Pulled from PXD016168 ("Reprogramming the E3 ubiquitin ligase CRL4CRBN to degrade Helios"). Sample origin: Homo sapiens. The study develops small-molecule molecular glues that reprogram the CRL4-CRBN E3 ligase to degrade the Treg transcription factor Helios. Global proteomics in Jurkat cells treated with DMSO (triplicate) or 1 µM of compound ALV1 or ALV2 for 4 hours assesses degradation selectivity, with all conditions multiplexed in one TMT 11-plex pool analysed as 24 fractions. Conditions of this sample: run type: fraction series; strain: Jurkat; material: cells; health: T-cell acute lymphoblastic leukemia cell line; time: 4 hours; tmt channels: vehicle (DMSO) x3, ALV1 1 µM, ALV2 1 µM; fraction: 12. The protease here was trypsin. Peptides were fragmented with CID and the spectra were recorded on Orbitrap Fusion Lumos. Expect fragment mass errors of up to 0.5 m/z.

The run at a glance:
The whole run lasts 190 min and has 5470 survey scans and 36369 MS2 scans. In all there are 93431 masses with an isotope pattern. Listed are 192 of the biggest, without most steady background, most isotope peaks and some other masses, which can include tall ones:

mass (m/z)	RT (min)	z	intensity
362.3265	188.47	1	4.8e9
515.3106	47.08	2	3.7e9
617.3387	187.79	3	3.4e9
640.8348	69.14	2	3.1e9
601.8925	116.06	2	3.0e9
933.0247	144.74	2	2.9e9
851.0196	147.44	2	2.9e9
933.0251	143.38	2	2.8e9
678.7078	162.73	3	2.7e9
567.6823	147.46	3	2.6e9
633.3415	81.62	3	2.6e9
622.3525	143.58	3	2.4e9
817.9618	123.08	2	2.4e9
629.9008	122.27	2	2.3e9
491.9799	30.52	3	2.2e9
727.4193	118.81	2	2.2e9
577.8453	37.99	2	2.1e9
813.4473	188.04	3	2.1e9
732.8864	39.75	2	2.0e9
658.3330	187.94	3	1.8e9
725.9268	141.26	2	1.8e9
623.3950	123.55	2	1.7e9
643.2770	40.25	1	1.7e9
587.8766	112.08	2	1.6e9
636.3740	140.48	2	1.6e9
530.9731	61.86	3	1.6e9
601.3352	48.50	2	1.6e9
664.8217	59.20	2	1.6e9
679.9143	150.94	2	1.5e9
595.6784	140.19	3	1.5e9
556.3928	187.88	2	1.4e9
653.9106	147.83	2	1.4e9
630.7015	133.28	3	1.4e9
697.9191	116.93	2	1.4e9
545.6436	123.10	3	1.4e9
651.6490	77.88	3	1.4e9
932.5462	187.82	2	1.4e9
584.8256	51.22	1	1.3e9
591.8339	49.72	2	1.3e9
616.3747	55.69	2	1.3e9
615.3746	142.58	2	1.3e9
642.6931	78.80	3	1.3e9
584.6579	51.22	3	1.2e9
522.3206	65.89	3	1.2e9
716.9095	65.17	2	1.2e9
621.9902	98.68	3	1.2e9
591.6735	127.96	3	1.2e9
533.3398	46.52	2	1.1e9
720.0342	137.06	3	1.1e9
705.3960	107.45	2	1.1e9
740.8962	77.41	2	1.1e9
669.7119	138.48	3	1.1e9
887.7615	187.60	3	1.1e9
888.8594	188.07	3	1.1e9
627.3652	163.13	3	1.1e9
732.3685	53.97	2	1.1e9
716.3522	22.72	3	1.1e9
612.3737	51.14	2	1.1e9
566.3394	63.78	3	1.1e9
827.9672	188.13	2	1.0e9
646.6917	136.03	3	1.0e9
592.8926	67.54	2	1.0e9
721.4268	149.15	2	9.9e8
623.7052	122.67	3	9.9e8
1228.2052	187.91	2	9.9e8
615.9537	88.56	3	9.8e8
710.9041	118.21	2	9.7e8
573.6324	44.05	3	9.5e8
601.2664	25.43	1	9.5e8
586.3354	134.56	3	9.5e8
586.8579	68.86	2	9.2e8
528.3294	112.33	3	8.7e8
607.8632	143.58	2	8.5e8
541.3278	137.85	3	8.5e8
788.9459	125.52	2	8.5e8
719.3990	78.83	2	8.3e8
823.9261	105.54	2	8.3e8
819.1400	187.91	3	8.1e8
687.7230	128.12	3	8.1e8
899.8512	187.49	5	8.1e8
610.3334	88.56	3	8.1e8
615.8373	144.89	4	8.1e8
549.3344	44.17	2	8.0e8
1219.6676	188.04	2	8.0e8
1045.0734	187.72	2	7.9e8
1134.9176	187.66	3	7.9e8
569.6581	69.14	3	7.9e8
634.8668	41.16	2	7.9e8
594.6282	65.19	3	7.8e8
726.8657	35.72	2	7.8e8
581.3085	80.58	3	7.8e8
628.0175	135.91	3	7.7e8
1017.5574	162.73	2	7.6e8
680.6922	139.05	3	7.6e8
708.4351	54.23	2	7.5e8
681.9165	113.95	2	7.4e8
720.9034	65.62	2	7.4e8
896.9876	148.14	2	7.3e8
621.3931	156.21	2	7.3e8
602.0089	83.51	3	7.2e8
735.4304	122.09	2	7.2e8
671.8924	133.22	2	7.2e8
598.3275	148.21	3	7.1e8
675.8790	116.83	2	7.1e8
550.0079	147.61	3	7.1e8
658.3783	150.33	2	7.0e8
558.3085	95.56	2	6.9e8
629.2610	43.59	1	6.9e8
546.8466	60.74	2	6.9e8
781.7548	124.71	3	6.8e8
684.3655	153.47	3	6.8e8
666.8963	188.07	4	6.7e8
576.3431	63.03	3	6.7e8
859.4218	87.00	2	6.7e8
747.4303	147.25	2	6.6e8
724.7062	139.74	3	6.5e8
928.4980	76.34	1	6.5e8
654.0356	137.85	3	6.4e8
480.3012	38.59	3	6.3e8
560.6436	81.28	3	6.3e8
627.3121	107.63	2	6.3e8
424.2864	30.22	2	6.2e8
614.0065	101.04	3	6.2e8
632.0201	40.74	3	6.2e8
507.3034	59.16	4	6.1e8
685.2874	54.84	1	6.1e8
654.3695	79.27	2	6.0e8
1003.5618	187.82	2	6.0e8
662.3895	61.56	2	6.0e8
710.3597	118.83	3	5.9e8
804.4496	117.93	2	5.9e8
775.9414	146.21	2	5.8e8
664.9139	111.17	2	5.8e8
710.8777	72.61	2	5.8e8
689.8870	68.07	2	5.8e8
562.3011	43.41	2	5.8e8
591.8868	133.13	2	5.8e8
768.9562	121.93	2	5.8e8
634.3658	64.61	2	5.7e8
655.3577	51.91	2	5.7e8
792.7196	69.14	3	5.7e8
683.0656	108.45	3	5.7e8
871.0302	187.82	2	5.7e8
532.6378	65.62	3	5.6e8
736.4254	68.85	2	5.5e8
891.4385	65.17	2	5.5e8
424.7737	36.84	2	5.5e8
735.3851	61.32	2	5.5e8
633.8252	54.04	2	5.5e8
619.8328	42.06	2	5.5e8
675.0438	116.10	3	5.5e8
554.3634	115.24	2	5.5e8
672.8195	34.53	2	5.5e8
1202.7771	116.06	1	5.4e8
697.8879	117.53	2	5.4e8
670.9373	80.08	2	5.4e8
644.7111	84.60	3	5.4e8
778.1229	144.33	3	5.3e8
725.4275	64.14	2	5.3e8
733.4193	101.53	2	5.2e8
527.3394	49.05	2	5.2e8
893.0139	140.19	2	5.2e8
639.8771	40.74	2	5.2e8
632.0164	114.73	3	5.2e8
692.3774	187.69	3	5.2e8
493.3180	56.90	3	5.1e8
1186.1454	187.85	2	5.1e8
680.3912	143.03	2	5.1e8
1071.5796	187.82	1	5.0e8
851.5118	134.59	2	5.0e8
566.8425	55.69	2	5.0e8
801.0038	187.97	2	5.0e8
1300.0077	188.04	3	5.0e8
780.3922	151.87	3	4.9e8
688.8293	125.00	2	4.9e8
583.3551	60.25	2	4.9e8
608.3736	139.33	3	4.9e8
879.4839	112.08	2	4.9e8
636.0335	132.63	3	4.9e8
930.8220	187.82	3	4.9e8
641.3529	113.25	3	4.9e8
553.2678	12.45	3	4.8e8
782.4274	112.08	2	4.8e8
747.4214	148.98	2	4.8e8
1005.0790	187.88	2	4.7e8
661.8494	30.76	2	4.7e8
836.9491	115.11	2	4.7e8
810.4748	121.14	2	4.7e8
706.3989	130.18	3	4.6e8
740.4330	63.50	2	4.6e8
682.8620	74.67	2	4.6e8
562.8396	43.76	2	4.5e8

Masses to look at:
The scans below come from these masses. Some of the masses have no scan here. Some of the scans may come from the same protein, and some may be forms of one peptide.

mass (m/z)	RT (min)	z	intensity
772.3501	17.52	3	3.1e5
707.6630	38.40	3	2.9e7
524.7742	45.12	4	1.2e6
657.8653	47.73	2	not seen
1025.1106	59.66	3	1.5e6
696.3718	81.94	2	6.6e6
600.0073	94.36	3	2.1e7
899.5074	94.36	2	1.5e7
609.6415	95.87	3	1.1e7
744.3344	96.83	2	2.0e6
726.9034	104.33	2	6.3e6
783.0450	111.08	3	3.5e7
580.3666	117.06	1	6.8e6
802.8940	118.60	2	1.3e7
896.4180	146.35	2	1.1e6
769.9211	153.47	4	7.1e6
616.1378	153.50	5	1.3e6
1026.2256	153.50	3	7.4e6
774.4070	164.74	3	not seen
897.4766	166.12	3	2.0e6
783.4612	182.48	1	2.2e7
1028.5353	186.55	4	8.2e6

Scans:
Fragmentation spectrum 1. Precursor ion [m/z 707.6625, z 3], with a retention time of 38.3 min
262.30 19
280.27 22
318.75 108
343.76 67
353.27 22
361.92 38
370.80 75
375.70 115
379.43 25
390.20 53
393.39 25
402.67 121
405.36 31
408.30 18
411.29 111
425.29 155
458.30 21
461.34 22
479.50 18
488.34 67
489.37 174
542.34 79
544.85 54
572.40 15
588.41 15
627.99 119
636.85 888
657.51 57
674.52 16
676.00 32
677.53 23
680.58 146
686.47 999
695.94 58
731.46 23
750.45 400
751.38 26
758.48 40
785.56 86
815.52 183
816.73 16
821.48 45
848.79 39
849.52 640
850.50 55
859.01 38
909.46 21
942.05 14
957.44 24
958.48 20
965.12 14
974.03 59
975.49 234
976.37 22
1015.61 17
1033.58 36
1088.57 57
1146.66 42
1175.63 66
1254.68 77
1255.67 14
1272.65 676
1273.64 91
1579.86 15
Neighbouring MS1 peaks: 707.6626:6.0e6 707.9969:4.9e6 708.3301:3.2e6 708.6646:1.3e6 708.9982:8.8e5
Match: (tmt)-C(cam)VM(ox)NVPSLC(cam)GTDHTER
Confidence: near certain, 99%
Runners-up: none
What each peak is: {"y12²⁺": 686.47, "y11²⁺": 636.85, "y11": 1272.65, "b5": 849.52, "b4": 750.45, "y8": 975.49, "y7": 815.52, "b2": 489.37, "y11³⁺ or b5²⁺": 425.29, "y11-H2O²⁺": 627.99, "b4²⁺": 375.70, "b3²⁺": 318.75, "y11+i": 1273.64, "y4": 542.34, "y11-H2O": 1254.68, "y8²⁺": 488.34, "y10": 1175.63, "b15²⁺": 974.03, "y5": 657.51, "y9": 1088.57, "b5+i": 850.50, "y9²⁺": 544.85, "b1": 390.20, "a5": 821.48, "b8": 1146.66, "y6": 758.48, "b13²⁺": 859.01, "b7": 1033.58, "y3": 405.36, "b4+i": 751.38, "y8-H2O": 957.44, "y12-H2O²⁺": 677.53, "a2": 461.34, "y8+i": 976.37, "b14²⁺": 909.46, "b12": 1579.86, "y11-H2O+i": 1255.67}

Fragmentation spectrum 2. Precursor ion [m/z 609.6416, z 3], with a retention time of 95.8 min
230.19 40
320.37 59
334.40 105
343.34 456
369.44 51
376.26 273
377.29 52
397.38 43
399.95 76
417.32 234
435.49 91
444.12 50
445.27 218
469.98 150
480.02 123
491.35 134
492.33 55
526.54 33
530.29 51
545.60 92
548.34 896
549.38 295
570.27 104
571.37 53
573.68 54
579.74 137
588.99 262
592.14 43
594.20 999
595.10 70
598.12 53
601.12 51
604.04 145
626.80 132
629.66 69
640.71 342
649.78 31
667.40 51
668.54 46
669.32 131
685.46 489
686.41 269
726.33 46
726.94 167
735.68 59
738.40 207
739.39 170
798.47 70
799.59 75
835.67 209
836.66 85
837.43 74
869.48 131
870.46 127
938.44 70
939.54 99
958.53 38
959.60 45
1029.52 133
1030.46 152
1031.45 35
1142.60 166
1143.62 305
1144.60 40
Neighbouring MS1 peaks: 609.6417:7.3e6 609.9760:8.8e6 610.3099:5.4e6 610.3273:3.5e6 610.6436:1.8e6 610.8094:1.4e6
Match: (tmt)-D(-h2o)GWPAMC(cam)IHGDK(tmt)
Confidence: very likely, 85%
Runners-up: none
What each peak is: {"y3": 548.34, "y4": 685.46, "y4²⁺": 343.34, "b9²⁺": 640.71, "y8-NH3": 1143.62, "y3+i": 549.38, "y1": 376.26, "y4+i": 686.41, "b5": 738.40, "b8": 1142.60, "parent-H2O³⁺": 604.04, "y2": 491.35, "b7": 1029.52, "b6": 869.48, "y6²⁺": 480.02, "b4²⁺ or y4-H2O²⁺": 334.40, "b3": 570.27, "y7²⁺": 545.60, "b6²⁺": 435.49, "y5²⁺": 399.95, "y5": 798.47, "y9²⁺": 629.66, "y2+i": 492.33, "b3+i": 571.37, "y1+i": 377.29, "y3-H2O": 530.29, "b11²⁺": 726.33, "y8-NH3+i": 1144.60, "y6": 958.53}

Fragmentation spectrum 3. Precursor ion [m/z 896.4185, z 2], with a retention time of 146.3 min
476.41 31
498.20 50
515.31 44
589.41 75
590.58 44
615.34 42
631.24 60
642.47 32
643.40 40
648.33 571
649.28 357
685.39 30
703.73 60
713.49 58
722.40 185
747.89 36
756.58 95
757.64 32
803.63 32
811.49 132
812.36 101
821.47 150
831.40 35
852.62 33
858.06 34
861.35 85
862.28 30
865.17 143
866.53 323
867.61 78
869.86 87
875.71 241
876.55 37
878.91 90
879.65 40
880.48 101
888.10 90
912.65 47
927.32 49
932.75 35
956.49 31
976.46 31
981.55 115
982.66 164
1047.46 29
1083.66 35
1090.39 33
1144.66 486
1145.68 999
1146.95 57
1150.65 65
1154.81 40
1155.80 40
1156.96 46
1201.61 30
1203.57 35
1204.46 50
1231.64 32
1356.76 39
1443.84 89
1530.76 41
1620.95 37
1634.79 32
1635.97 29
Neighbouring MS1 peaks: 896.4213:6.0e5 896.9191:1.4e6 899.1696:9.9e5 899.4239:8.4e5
Match: (tmt)-FVINYDYPNSSED
Confidence: near certain, 99%
Runners-up: none
What each peak is: {"y6": 648.33, "b7": 1144.66, "b5": 866.53, "y7": 811.49, "b6": 981.55, "b5+i": 867.61, "b3": 589.41, "y6-NH3": 631.24, "y10": 1203.57, "b2": 476.41, "b4-H2O": 685.39}

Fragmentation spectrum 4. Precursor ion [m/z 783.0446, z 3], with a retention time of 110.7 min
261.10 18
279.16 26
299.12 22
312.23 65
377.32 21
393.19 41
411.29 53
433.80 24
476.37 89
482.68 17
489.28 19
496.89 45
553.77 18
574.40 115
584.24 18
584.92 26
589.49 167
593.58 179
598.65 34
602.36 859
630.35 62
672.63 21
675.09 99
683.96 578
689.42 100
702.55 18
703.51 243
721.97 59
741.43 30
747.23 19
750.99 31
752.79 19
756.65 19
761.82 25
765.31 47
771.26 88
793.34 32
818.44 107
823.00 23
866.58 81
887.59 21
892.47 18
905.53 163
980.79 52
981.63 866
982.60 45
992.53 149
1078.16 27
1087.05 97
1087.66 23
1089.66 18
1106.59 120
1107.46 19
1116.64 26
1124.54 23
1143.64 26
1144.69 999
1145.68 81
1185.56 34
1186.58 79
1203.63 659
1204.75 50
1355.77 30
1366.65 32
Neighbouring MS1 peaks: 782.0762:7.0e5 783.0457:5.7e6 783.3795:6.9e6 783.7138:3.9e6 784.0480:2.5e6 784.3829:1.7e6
Compared with scan 3, this peptide measures about 555.29 Da heavier. The peaks in common include scan 3's b2, b3, b5, b6 and b7. Shifted by that mass: that scan's y6 to 1203.63 (y10 here), y7 to 1366.65 (y11 here).
Match: (tmt)-FVINYDYPNSSEDYVHR
Confidence: near certain, 99%
Runners-up: none
What each peak is: {"b7": 1144.69, "b6": 981.63, "y10²⁺": 602.36, "y10": 1203.63, "y11²⁺": 683.96, "b4": 703.51, "y10-H2O²⁺": 593.58, "b3": 589.49, "y7": 905.53, "y8": 992.53, "y9": 1106.59, "y4": 574.40, "y6": 818.44, "y5": 689.42, "y11-H2O²⁺": 675.09, "b16²⁺": 1087.05, "b2": 476.37, "b7+i": 1145.68, "b5": 866.58, "y10-NH3": 1186.58, "y2": 312.23, "b10²⁺": 721.97, "y3": 411.29, "y10+i": 1204.75, "y8²⁺": 496.89, "b6+i": 982.60, "y10-H2O": 1185.56, "y11": 1366.65, "y12²⁺": 741.43, "b9": 1355.77, "b16-H2O²⁺": 1078.16, "a7": 1116.64, "y13²⁺": 823.00, "b1": 377.32, "y9+i": 1107.46}

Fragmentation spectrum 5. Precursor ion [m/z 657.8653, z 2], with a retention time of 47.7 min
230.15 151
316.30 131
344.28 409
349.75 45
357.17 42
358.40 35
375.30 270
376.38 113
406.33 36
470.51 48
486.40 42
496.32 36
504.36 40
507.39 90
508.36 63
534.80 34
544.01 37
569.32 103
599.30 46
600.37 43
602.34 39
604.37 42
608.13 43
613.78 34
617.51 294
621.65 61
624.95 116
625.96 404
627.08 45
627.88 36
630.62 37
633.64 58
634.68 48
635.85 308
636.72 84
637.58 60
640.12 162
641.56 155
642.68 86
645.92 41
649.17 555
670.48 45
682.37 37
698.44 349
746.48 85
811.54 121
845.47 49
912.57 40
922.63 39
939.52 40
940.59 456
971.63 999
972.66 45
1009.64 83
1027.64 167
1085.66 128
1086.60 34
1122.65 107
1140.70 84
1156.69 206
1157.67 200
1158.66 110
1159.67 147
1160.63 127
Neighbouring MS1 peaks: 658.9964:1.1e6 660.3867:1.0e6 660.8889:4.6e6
Match: (tmt)-NPQELESIR
Confidence: near certain, 99%
Runners-up: none
What each peak is: {"y8": 971.63, "parent-H2O²⁺": 649.17, "b6": 940.59, "b1": 344.28, "b4": 698.44, "y5": 617.51, "y3": 375.30, "b7": 1027.64, "a1": 316.30, "b5": 811.54, "b8-H2O": 1122.65, "b3": 569.32, "y6": 746.48, "b8": 1140.70, "b7-H2O": 1009.64, "a4": 670.48, "y8+i": 972.66, "a6": 912.57, "y4": 504.36, "b6-H2O": 922.63}

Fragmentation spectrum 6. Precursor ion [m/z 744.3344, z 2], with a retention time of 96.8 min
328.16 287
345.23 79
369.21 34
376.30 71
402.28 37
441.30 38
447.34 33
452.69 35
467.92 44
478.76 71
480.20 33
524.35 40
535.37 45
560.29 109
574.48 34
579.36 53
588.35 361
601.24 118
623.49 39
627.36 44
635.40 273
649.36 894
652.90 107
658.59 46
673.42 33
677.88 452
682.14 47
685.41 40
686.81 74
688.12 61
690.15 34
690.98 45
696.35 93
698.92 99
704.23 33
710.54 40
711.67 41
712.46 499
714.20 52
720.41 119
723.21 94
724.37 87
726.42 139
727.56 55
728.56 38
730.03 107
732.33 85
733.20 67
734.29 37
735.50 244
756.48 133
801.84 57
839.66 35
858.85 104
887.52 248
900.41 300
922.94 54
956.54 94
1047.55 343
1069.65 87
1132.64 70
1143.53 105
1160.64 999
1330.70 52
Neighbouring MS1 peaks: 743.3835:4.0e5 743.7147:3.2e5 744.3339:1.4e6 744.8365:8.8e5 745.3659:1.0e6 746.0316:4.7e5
Match: (tmt)-DGWPAMC(cam)IHGD
Confidence: near certain, 99%
Runners-up: none
What each peak is: {"b8": 1160.64, "b9²⁺": 649.36, "b10²⁺": 677.88, "b3": 588.35, "b7": 1047.55, "y8": 900.41, "y3": 328.16, "b6": 887.52, "parent-H2O²⁺": 735.50, "b5": 756.48, "y5": 601.24, "a3": 560.29, "y10": 1143.53, "y6": 732.33, "b1": 345.23, "a8": 1132.64, "b4": 685.41, "y4": 441.30, "b2": 402.28}

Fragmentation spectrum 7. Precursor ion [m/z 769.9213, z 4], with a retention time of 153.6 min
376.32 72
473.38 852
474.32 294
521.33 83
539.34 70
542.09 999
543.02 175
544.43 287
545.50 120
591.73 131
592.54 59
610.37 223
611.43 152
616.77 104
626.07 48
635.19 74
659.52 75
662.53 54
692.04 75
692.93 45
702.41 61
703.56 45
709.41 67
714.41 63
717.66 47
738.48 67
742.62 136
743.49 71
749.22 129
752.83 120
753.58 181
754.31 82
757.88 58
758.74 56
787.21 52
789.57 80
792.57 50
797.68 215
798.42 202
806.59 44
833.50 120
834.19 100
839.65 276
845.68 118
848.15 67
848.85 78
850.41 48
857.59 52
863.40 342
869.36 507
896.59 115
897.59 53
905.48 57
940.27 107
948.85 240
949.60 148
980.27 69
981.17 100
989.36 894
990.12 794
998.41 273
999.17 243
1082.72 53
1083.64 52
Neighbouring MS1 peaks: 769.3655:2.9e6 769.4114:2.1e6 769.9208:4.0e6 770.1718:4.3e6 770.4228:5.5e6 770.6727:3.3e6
Match: (tmt)-TVGTALSSSGMTSIATNSVPPVSSAAPK(tmt)
Confidence: very likely, 90%
Runners-up: none
What each peak is: {"y9²⁺": 542.09, "b19-H2O²⁺": 989.36, "y2": 473.38, "y2+i": 474.32, "y3": 544.43, "b19²⁺": 998.41, "b18²⁺": 948.85, "b15²⁺": 797.68, "y13²⁺": 742.62, "y3+i": 545.50, "y6": 789.57, "b5": 659.52, "y1": 376.32, "b16²⁺": 848.15, "y5": 702.41, "y9": 1082.72}

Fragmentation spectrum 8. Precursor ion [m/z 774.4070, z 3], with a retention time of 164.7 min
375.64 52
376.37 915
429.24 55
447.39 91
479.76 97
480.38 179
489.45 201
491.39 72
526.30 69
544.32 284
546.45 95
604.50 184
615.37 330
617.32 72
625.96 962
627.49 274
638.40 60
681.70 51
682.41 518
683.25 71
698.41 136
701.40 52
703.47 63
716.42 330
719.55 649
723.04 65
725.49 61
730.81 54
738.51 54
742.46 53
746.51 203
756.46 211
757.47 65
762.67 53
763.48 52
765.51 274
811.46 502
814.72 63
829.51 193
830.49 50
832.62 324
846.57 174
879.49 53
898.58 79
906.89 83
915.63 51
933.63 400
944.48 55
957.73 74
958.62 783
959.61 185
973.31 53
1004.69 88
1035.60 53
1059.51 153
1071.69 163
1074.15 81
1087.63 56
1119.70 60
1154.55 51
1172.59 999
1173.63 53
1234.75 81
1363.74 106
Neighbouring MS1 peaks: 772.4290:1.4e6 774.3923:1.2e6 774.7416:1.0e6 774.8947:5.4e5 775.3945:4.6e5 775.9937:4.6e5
Match: (tmt)-VAASC(cam)GAIQYIPTELDQ(deam)VR
Confidence: likely, 80%
Runners-up: none
What each peak is: {"b10²⁺": 625.96, "y8": 958.62, "b9²⁺": 544.32, "b7": 846.57, "y9": 1071.69, "b11": 1363.74, "y8²⁺": 479.76, "b18²⁺": 1074.15, "y10": 1234.75, "b9": 1087.63, "y12²⁺": 738.51, "y6-H2O": 742.46}

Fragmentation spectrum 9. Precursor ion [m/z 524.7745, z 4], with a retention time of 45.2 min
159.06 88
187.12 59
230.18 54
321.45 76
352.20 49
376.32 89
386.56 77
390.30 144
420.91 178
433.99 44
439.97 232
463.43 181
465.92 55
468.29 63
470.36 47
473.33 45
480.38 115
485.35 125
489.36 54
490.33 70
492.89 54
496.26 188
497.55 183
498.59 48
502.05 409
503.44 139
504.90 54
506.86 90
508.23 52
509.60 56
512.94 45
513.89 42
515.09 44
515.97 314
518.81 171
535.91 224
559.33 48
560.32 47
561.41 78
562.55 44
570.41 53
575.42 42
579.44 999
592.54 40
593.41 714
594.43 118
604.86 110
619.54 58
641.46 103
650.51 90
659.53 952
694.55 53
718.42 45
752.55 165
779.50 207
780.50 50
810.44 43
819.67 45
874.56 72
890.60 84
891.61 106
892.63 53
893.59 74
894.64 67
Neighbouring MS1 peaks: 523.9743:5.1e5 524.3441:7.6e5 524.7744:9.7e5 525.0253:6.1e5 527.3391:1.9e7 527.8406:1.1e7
Match: (tmt)-YSIWC(cam)STEHGNK(tmt)R
Confidence: near certain, 99%
Runners-up: none
What each peak is: {"y8²⁺": 579.44, "y9²⁺": 659.53, "b3": 593.41, "y10³⁺": 502.05, "y9³⁺": 439.97, "y7²⁺": 535.91, "b4": 779.50, "y5²⁺": 420.91, "y10²⁺": 752.55, "b4²⁺": 390.30, "y6²⁺": 485.35, "b3+i": 594.43, "b2": 480.38, "b12³⁺": 641.46, "y9-H2O²⁺": 650.51, "immonium W": 159.06, "b4+i": 780.50, "b3-H2O": 575.42}

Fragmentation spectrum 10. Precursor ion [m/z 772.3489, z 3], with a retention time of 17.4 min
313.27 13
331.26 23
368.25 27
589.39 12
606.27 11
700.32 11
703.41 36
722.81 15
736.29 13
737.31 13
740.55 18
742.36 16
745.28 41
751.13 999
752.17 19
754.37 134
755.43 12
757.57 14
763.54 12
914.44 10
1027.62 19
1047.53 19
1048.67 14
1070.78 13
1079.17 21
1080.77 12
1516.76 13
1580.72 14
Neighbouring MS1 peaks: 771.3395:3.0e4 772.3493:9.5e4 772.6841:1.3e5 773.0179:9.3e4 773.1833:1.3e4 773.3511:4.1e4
Match: (tmt)-SSANNPNLM(ox)YQDEC(cam)DRR
Confidence: very likely, 90%
Runners-up: none
What each peak is: {"b5": 703.41, "y5²⁺": 368.25, "y2": 331.26, "b8": 1027.62, "b12": 1580.72, "b4": 589.39, "y4": 606.27}

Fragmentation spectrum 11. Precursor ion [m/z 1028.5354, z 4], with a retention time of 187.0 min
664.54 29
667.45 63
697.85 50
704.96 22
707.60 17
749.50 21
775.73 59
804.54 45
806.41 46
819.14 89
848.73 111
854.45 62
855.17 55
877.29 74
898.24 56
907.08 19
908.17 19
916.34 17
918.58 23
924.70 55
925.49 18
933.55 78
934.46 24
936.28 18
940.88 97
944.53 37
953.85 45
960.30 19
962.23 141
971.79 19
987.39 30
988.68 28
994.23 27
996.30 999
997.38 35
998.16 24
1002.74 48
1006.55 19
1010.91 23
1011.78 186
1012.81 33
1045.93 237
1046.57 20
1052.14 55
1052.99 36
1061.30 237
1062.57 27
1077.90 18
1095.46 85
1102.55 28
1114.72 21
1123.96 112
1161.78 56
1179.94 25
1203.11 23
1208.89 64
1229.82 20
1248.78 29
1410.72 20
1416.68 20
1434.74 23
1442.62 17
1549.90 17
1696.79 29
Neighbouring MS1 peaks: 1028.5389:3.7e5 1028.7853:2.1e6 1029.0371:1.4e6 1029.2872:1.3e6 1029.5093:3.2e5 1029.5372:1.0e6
Match: (tmt)-GAGFNQNN(deam)GAGSENFGLGVVPVSASPSSVEVHPVLEK(tmt)
Confidence: likely, 75%
Runners-up: (tmt)-GAGFNQNNGAGSEN(deam)FGLGVVPVSASPSSVEVHPVLEK(tmt) - long shot, 5%
These differ only in where the modification sits.
What each peak is (top candidate): {"y17²⁺": 996.30, "y18²⁺": 1045.93, "b20²⁺": 1061.30, "b19²⁺": 1011.78, "b18²⁺": 962.23, "y20²⁺": 1123.96, "b15²⁺": 848.73, "y13²⁺": 819.14, "y19²⁺": 1095.46, "y22²⁺": 1208.89, "b6": 804.54, "b7": 918.58, "b13-H2O": 1416.68, "y12": 1549.90}

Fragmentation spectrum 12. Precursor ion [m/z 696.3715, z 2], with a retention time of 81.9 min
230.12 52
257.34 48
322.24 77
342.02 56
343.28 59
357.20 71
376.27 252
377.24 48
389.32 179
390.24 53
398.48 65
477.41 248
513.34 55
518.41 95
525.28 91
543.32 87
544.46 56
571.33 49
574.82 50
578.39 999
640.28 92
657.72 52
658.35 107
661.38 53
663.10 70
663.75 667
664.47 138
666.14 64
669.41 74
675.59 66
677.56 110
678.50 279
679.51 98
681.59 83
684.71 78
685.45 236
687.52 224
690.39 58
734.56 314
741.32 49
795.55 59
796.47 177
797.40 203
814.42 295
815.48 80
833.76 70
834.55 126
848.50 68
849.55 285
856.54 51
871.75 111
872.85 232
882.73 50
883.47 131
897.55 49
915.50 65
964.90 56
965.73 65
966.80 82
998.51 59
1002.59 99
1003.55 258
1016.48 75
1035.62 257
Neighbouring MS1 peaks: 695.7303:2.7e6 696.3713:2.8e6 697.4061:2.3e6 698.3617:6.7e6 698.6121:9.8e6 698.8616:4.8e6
Match: ENIWDGVTTK(tmt)
Confidence: near certain, 99%
Runners-up: none
What each peak is: {"y3": 578.39, "y5": 734.56, "b7": 814.42, "y6": 849.55, "y7": 1035.62, "y1": 376.27, "y2": 477.41, "parent-H2O²⁺": 687.52, "b7-NH3": 797.40, "b7-H2O": 796.47, "y4": 677.56, "b5": 658.35, "y7²⁺": 518.41, "b5-H2O": 640.28, "b4-H2O": 525.28, "b4": 543.32, "b7+i": 815.48, "b9": 1016.48, "b3": 357.20, "b8": 915.50, "b9-H2O": 998.51, "b8-H2O": 897.55, "y1+i": 377.24}

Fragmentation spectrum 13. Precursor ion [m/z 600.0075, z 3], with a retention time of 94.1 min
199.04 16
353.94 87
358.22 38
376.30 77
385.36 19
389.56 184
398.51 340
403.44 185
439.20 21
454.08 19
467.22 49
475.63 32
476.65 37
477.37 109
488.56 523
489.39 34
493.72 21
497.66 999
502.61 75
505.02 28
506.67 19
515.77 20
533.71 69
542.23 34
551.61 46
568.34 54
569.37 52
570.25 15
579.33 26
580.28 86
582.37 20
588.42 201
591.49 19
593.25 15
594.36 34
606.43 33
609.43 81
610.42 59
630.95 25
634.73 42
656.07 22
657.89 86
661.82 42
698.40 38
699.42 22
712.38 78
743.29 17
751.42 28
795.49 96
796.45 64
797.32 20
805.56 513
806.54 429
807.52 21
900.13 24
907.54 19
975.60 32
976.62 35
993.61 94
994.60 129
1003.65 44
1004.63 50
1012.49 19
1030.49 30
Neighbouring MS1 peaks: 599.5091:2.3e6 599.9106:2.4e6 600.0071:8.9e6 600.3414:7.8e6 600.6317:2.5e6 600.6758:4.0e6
Match: (tmt)-QPPGPVPTPPLPSER
Confidence: very likely, 90%
Runners-up: none
What each peak is: {"y9²⁺": 497.66, "y9-H2O²⁺": 488.56, "b6": 805.56, "y7²⁺": 398.51, "b6²⁺": 403.44, "y7-H2O²⁺": 389.56, "y7": 795.49, "y9": 993.61, "b5²⁺": 353.94, "b4": 609.43, "y7+i": 796.45, "b8": 1003.65, "b1": 358.22, "y6": 698.40, "b11²⁺": 656.07, "y6+i": 699.42}

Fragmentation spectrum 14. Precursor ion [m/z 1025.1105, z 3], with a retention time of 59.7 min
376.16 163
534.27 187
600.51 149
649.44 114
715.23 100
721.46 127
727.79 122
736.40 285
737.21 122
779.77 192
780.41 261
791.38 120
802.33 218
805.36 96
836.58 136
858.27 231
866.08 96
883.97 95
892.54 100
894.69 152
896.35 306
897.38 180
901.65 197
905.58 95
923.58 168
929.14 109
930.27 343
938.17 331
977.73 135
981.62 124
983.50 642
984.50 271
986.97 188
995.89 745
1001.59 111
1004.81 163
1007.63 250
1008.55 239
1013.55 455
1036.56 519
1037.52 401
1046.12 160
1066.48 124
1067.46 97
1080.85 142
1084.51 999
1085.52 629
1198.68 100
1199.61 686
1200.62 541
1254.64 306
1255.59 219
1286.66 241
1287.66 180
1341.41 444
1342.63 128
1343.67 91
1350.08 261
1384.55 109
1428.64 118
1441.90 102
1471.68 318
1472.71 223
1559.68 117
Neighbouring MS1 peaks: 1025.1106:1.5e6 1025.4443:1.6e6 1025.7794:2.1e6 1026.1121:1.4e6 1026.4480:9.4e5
Match: (tmt)-ASDSMDSLYSGQSSSSGITSC(cam)SDGTSNR
Confidence: near certain, 99%
Runners-up: none
What each peak is: {"y10": 1084.51, "b18²⁺": 995.89, "b9": 1199.61, "y9": 983.50, "y10+i": 1085.52, "b9+i": 1200.62, "b8": 1036.56, "b8+i": 1037.52, "b17-H2O²⁺": 930.27, "y19²⁺": 938.17, "b12": 1471.68, "y8": 896.35, "y12": 1254.64, "y7": 736.40, "y9+i": 984.50, "b10": 1286.66, "b12+i": 1472.71, "y12+i": 1255.59, "y16²⁺": 802.33, "b16-H2O²⁺": 901.65, "y5": 534.27, "y8+i": 897.38, "b10+i": 1287.66, "b7": 923.58, "y3": 376.16, "b19²⁺": 1046.12, "y18²⁺": 894.69, "b9²⁺": 600.51, "b5": 721.46, "y10-H2O": 1066.48, "y7+i": 737.21, "y14": 1428.64, "y6": 649.44, "y19-H2O²⁺": 929.14, "y14²⁺": 715.23, "y17²⁺": 866.08}

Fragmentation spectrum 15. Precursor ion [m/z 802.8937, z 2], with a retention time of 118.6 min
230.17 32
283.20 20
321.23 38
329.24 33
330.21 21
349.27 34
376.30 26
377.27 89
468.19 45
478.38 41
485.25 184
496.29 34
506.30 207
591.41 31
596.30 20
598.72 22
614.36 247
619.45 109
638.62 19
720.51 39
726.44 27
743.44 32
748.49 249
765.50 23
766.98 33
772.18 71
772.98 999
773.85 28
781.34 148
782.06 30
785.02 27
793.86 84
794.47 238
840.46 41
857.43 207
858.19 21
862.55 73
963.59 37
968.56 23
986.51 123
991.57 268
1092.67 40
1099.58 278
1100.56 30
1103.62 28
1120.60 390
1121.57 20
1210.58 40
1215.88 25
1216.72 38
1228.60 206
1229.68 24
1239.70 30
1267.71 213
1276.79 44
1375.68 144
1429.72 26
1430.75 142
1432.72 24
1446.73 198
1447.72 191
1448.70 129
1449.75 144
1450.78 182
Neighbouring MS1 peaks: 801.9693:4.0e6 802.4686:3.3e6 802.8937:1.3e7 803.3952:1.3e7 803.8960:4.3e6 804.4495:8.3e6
Match: (tmt)-FELENEEFYR
Confidence: near certain, 99%
Runners-up: none
What each peak is: {"b7": 1120.60, "y8": 1099.58, "b6": 991.57, "b4": 748.49, "y4": 614.36, "b8": 1267.71, "y6": 857.43, "b2": 506.30, "y9": 1228.60, "y3": 485.25, "b9": 1430.75, "y7": 986.51, "b3": 619.45, "b1": 377.27, "parent-H2O²⁺": 793.86, "b5": 862.55, "a2": 478.38, "y6-NH3": 840.46, "a7": 1092.67, "y9-H2O": 1210.58, "a4": 720.51, "y2-NH3": 321.23, "a6": 963.59, "a1": 349.27, "y5": 743.44, "a3": 591.41, "y8+i": 1100.56, "a8": 1239.70, "b7-NH3": 1103.62, "y5-NH3": 726.44, "y9+i": 1229.68, "y7-H2O": 968.56, "y4-H2O": 596.30, "b7+i": 1121.57}

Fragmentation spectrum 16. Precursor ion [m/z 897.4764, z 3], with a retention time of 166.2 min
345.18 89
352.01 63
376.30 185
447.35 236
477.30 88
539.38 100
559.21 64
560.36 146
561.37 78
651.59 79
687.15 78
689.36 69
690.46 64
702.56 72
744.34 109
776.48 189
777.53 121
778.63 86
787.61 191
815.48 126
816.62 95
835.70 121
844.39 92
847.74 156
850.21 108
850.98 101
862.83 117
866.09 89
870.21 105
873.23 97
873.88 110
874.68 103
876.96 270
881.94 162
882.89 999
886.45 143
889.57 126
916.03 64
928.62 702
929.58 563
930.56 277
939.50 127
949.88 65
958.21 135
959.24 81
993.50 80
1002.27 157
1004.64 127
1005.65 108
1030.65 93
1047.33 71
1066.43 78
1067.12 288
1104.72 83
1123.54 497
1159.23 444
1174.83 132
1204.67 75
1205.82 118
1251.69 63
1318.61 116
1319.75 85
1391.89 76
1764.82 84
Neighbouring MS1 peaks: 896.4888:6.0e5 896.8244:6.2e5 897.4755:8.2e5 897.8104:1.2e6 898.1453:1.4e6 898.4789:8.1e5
Match: (tmt)-N(deam)GHYIIPQM(ox)ADSLDLSELAK(tmt)
Confidence: near certain, 98%
Runners-up: none
What each peak is: {"b6": 928.62, "y2": 447.35, "b12²⁺": 787.61, "y5": 776.48, "y1": 376.30, "y14²⁺": 881.94, "y3": 560.36, "b15²⁺": 958.21, "y7": 1004.64, "b5": 815.48, "y6": 889.57, "y5+i": 777.53, "b11²⁺": 744.34, "b3": 539.38, "y14-H2O²⁺": 873.23, "b13²⁺": 844.39, "b1": 345.18, "y10-H2O²⁺": 651.59, "b17²⁺": 1066.43, "y11-H2O²⁺": 687.15, "y9": 1204.67, "b4": 702.56, "y4": 689.36, "b4²⁺": 352.01}

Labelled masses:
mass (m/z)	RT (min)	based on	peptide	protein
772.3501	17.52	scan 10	(tmt)-SSANNPNLM(ox)YQDEC(cam)DRR	DDX17
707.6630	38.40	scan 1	(tmt)-C(cam)VM(ox)NVPSLC(cam)GTDHTER	PRKCB
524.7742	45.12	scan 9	(tmt)-YSIWC(cam)STEHGNK(tmt)R	YTHDF3 (or a close relative)
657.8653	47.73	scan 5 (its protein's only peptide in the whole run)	(tmt)-NPQELESIR	FEM1B (rests on one peptide)
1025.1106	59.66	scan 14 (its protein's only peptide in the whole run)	(tmt)-ASDSMDSLYSGQSSSSGITSC(cam)SDGTSNR	SAMSN1 (rests on one peptide)
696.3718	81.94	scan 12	ENIWDGVTTK(tmt)	PRKCB
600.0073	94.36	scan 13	(tmt)-QPPGPVPTPPLPSER	GIT1
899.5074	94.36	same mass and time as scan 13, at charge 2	(tmt)-QPPGPVPTPPLPSER	GIT1
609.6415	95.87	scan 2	(tmt)-D(-h2o)GWPAMC(cam)IHGDK(tmt)	DDX17
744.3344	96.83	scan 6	(tmt)-DGWPAMC(cam)IHGD	DDX17
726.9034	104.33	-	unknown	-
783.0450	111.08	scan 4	(tmt)-FVINYDYPNSSEDYVHR	DDX17
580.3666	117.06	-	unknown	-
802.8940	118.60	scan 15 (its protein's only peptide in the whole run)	(tmt)-FELENEEFYR	CHST12 (rests on one peptide)
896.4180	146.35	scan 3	(tmt)-FVINYDYPNSSED	DDX17 (or a close relative)
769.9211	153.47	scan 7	(tmt)-TVGTALSSSGMTSIATNSVPPVSSAAPK(tmt)	YTHDF3
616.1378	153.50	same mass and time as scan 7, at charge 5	(tmt)-TVGTALSSSGMTSIATNSVPPVSSAAPK(tmt)	YTHDF3
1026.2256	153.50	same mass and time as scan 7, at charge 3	(tmt)-TVGTALSSSGMTSIATNSVPPVSSAAPK(tmt)	YTHDF3
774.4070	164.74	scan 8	(tmt)-VAASC(cam)GAIQYIPTELDQ(deam)VR (uncertain)	EIF3M, if the peptide is right
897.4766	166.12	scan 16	(tmt)-N(deam)GHYIIPQM(ox)ADSLDLSELAK(tmt)	GIT1
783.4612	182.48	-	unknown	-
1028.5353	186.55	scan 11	(tmt)-GAGFNQNN(deam)GAGSENFGLGVVPVSASPSSVEVHPVLEK(tmt) (uncertain)	YTHDF3, if the peptide is right

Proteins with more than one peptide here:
- Scans 1 and 12: 2 peptides of Protein kinase C beta type (PRKCB, P05771). These scans cover residues 143-158 and 490-499 of its 671 residues.
- Scans 2, 3, 4, 6 and 10: 5 peptides of Probable ATP-dependent RNA helicase DDX17 (DDX17, Q92841). These scans cover residues 441-452, 489-505 and 571-587 of its 729 residues. 1 of the peptides could also come from a close relative.
- Scans 7 and 9: 2 peptides of YTH domain-containing family protein 3 (YTHDF3, Q7Z739). These scans cover residues 207-234 and 435-447 of its 585 residues. 1 of the peptides could also come from a close relative. Scan 11 may belong here too.
- Scans 13 and 16: 2 peptides of ARF GTPase-activating protein GIT1 (GIT1, Q9Y2X7). These scans cover residues 243-262 and 473-487 of its 761 residues.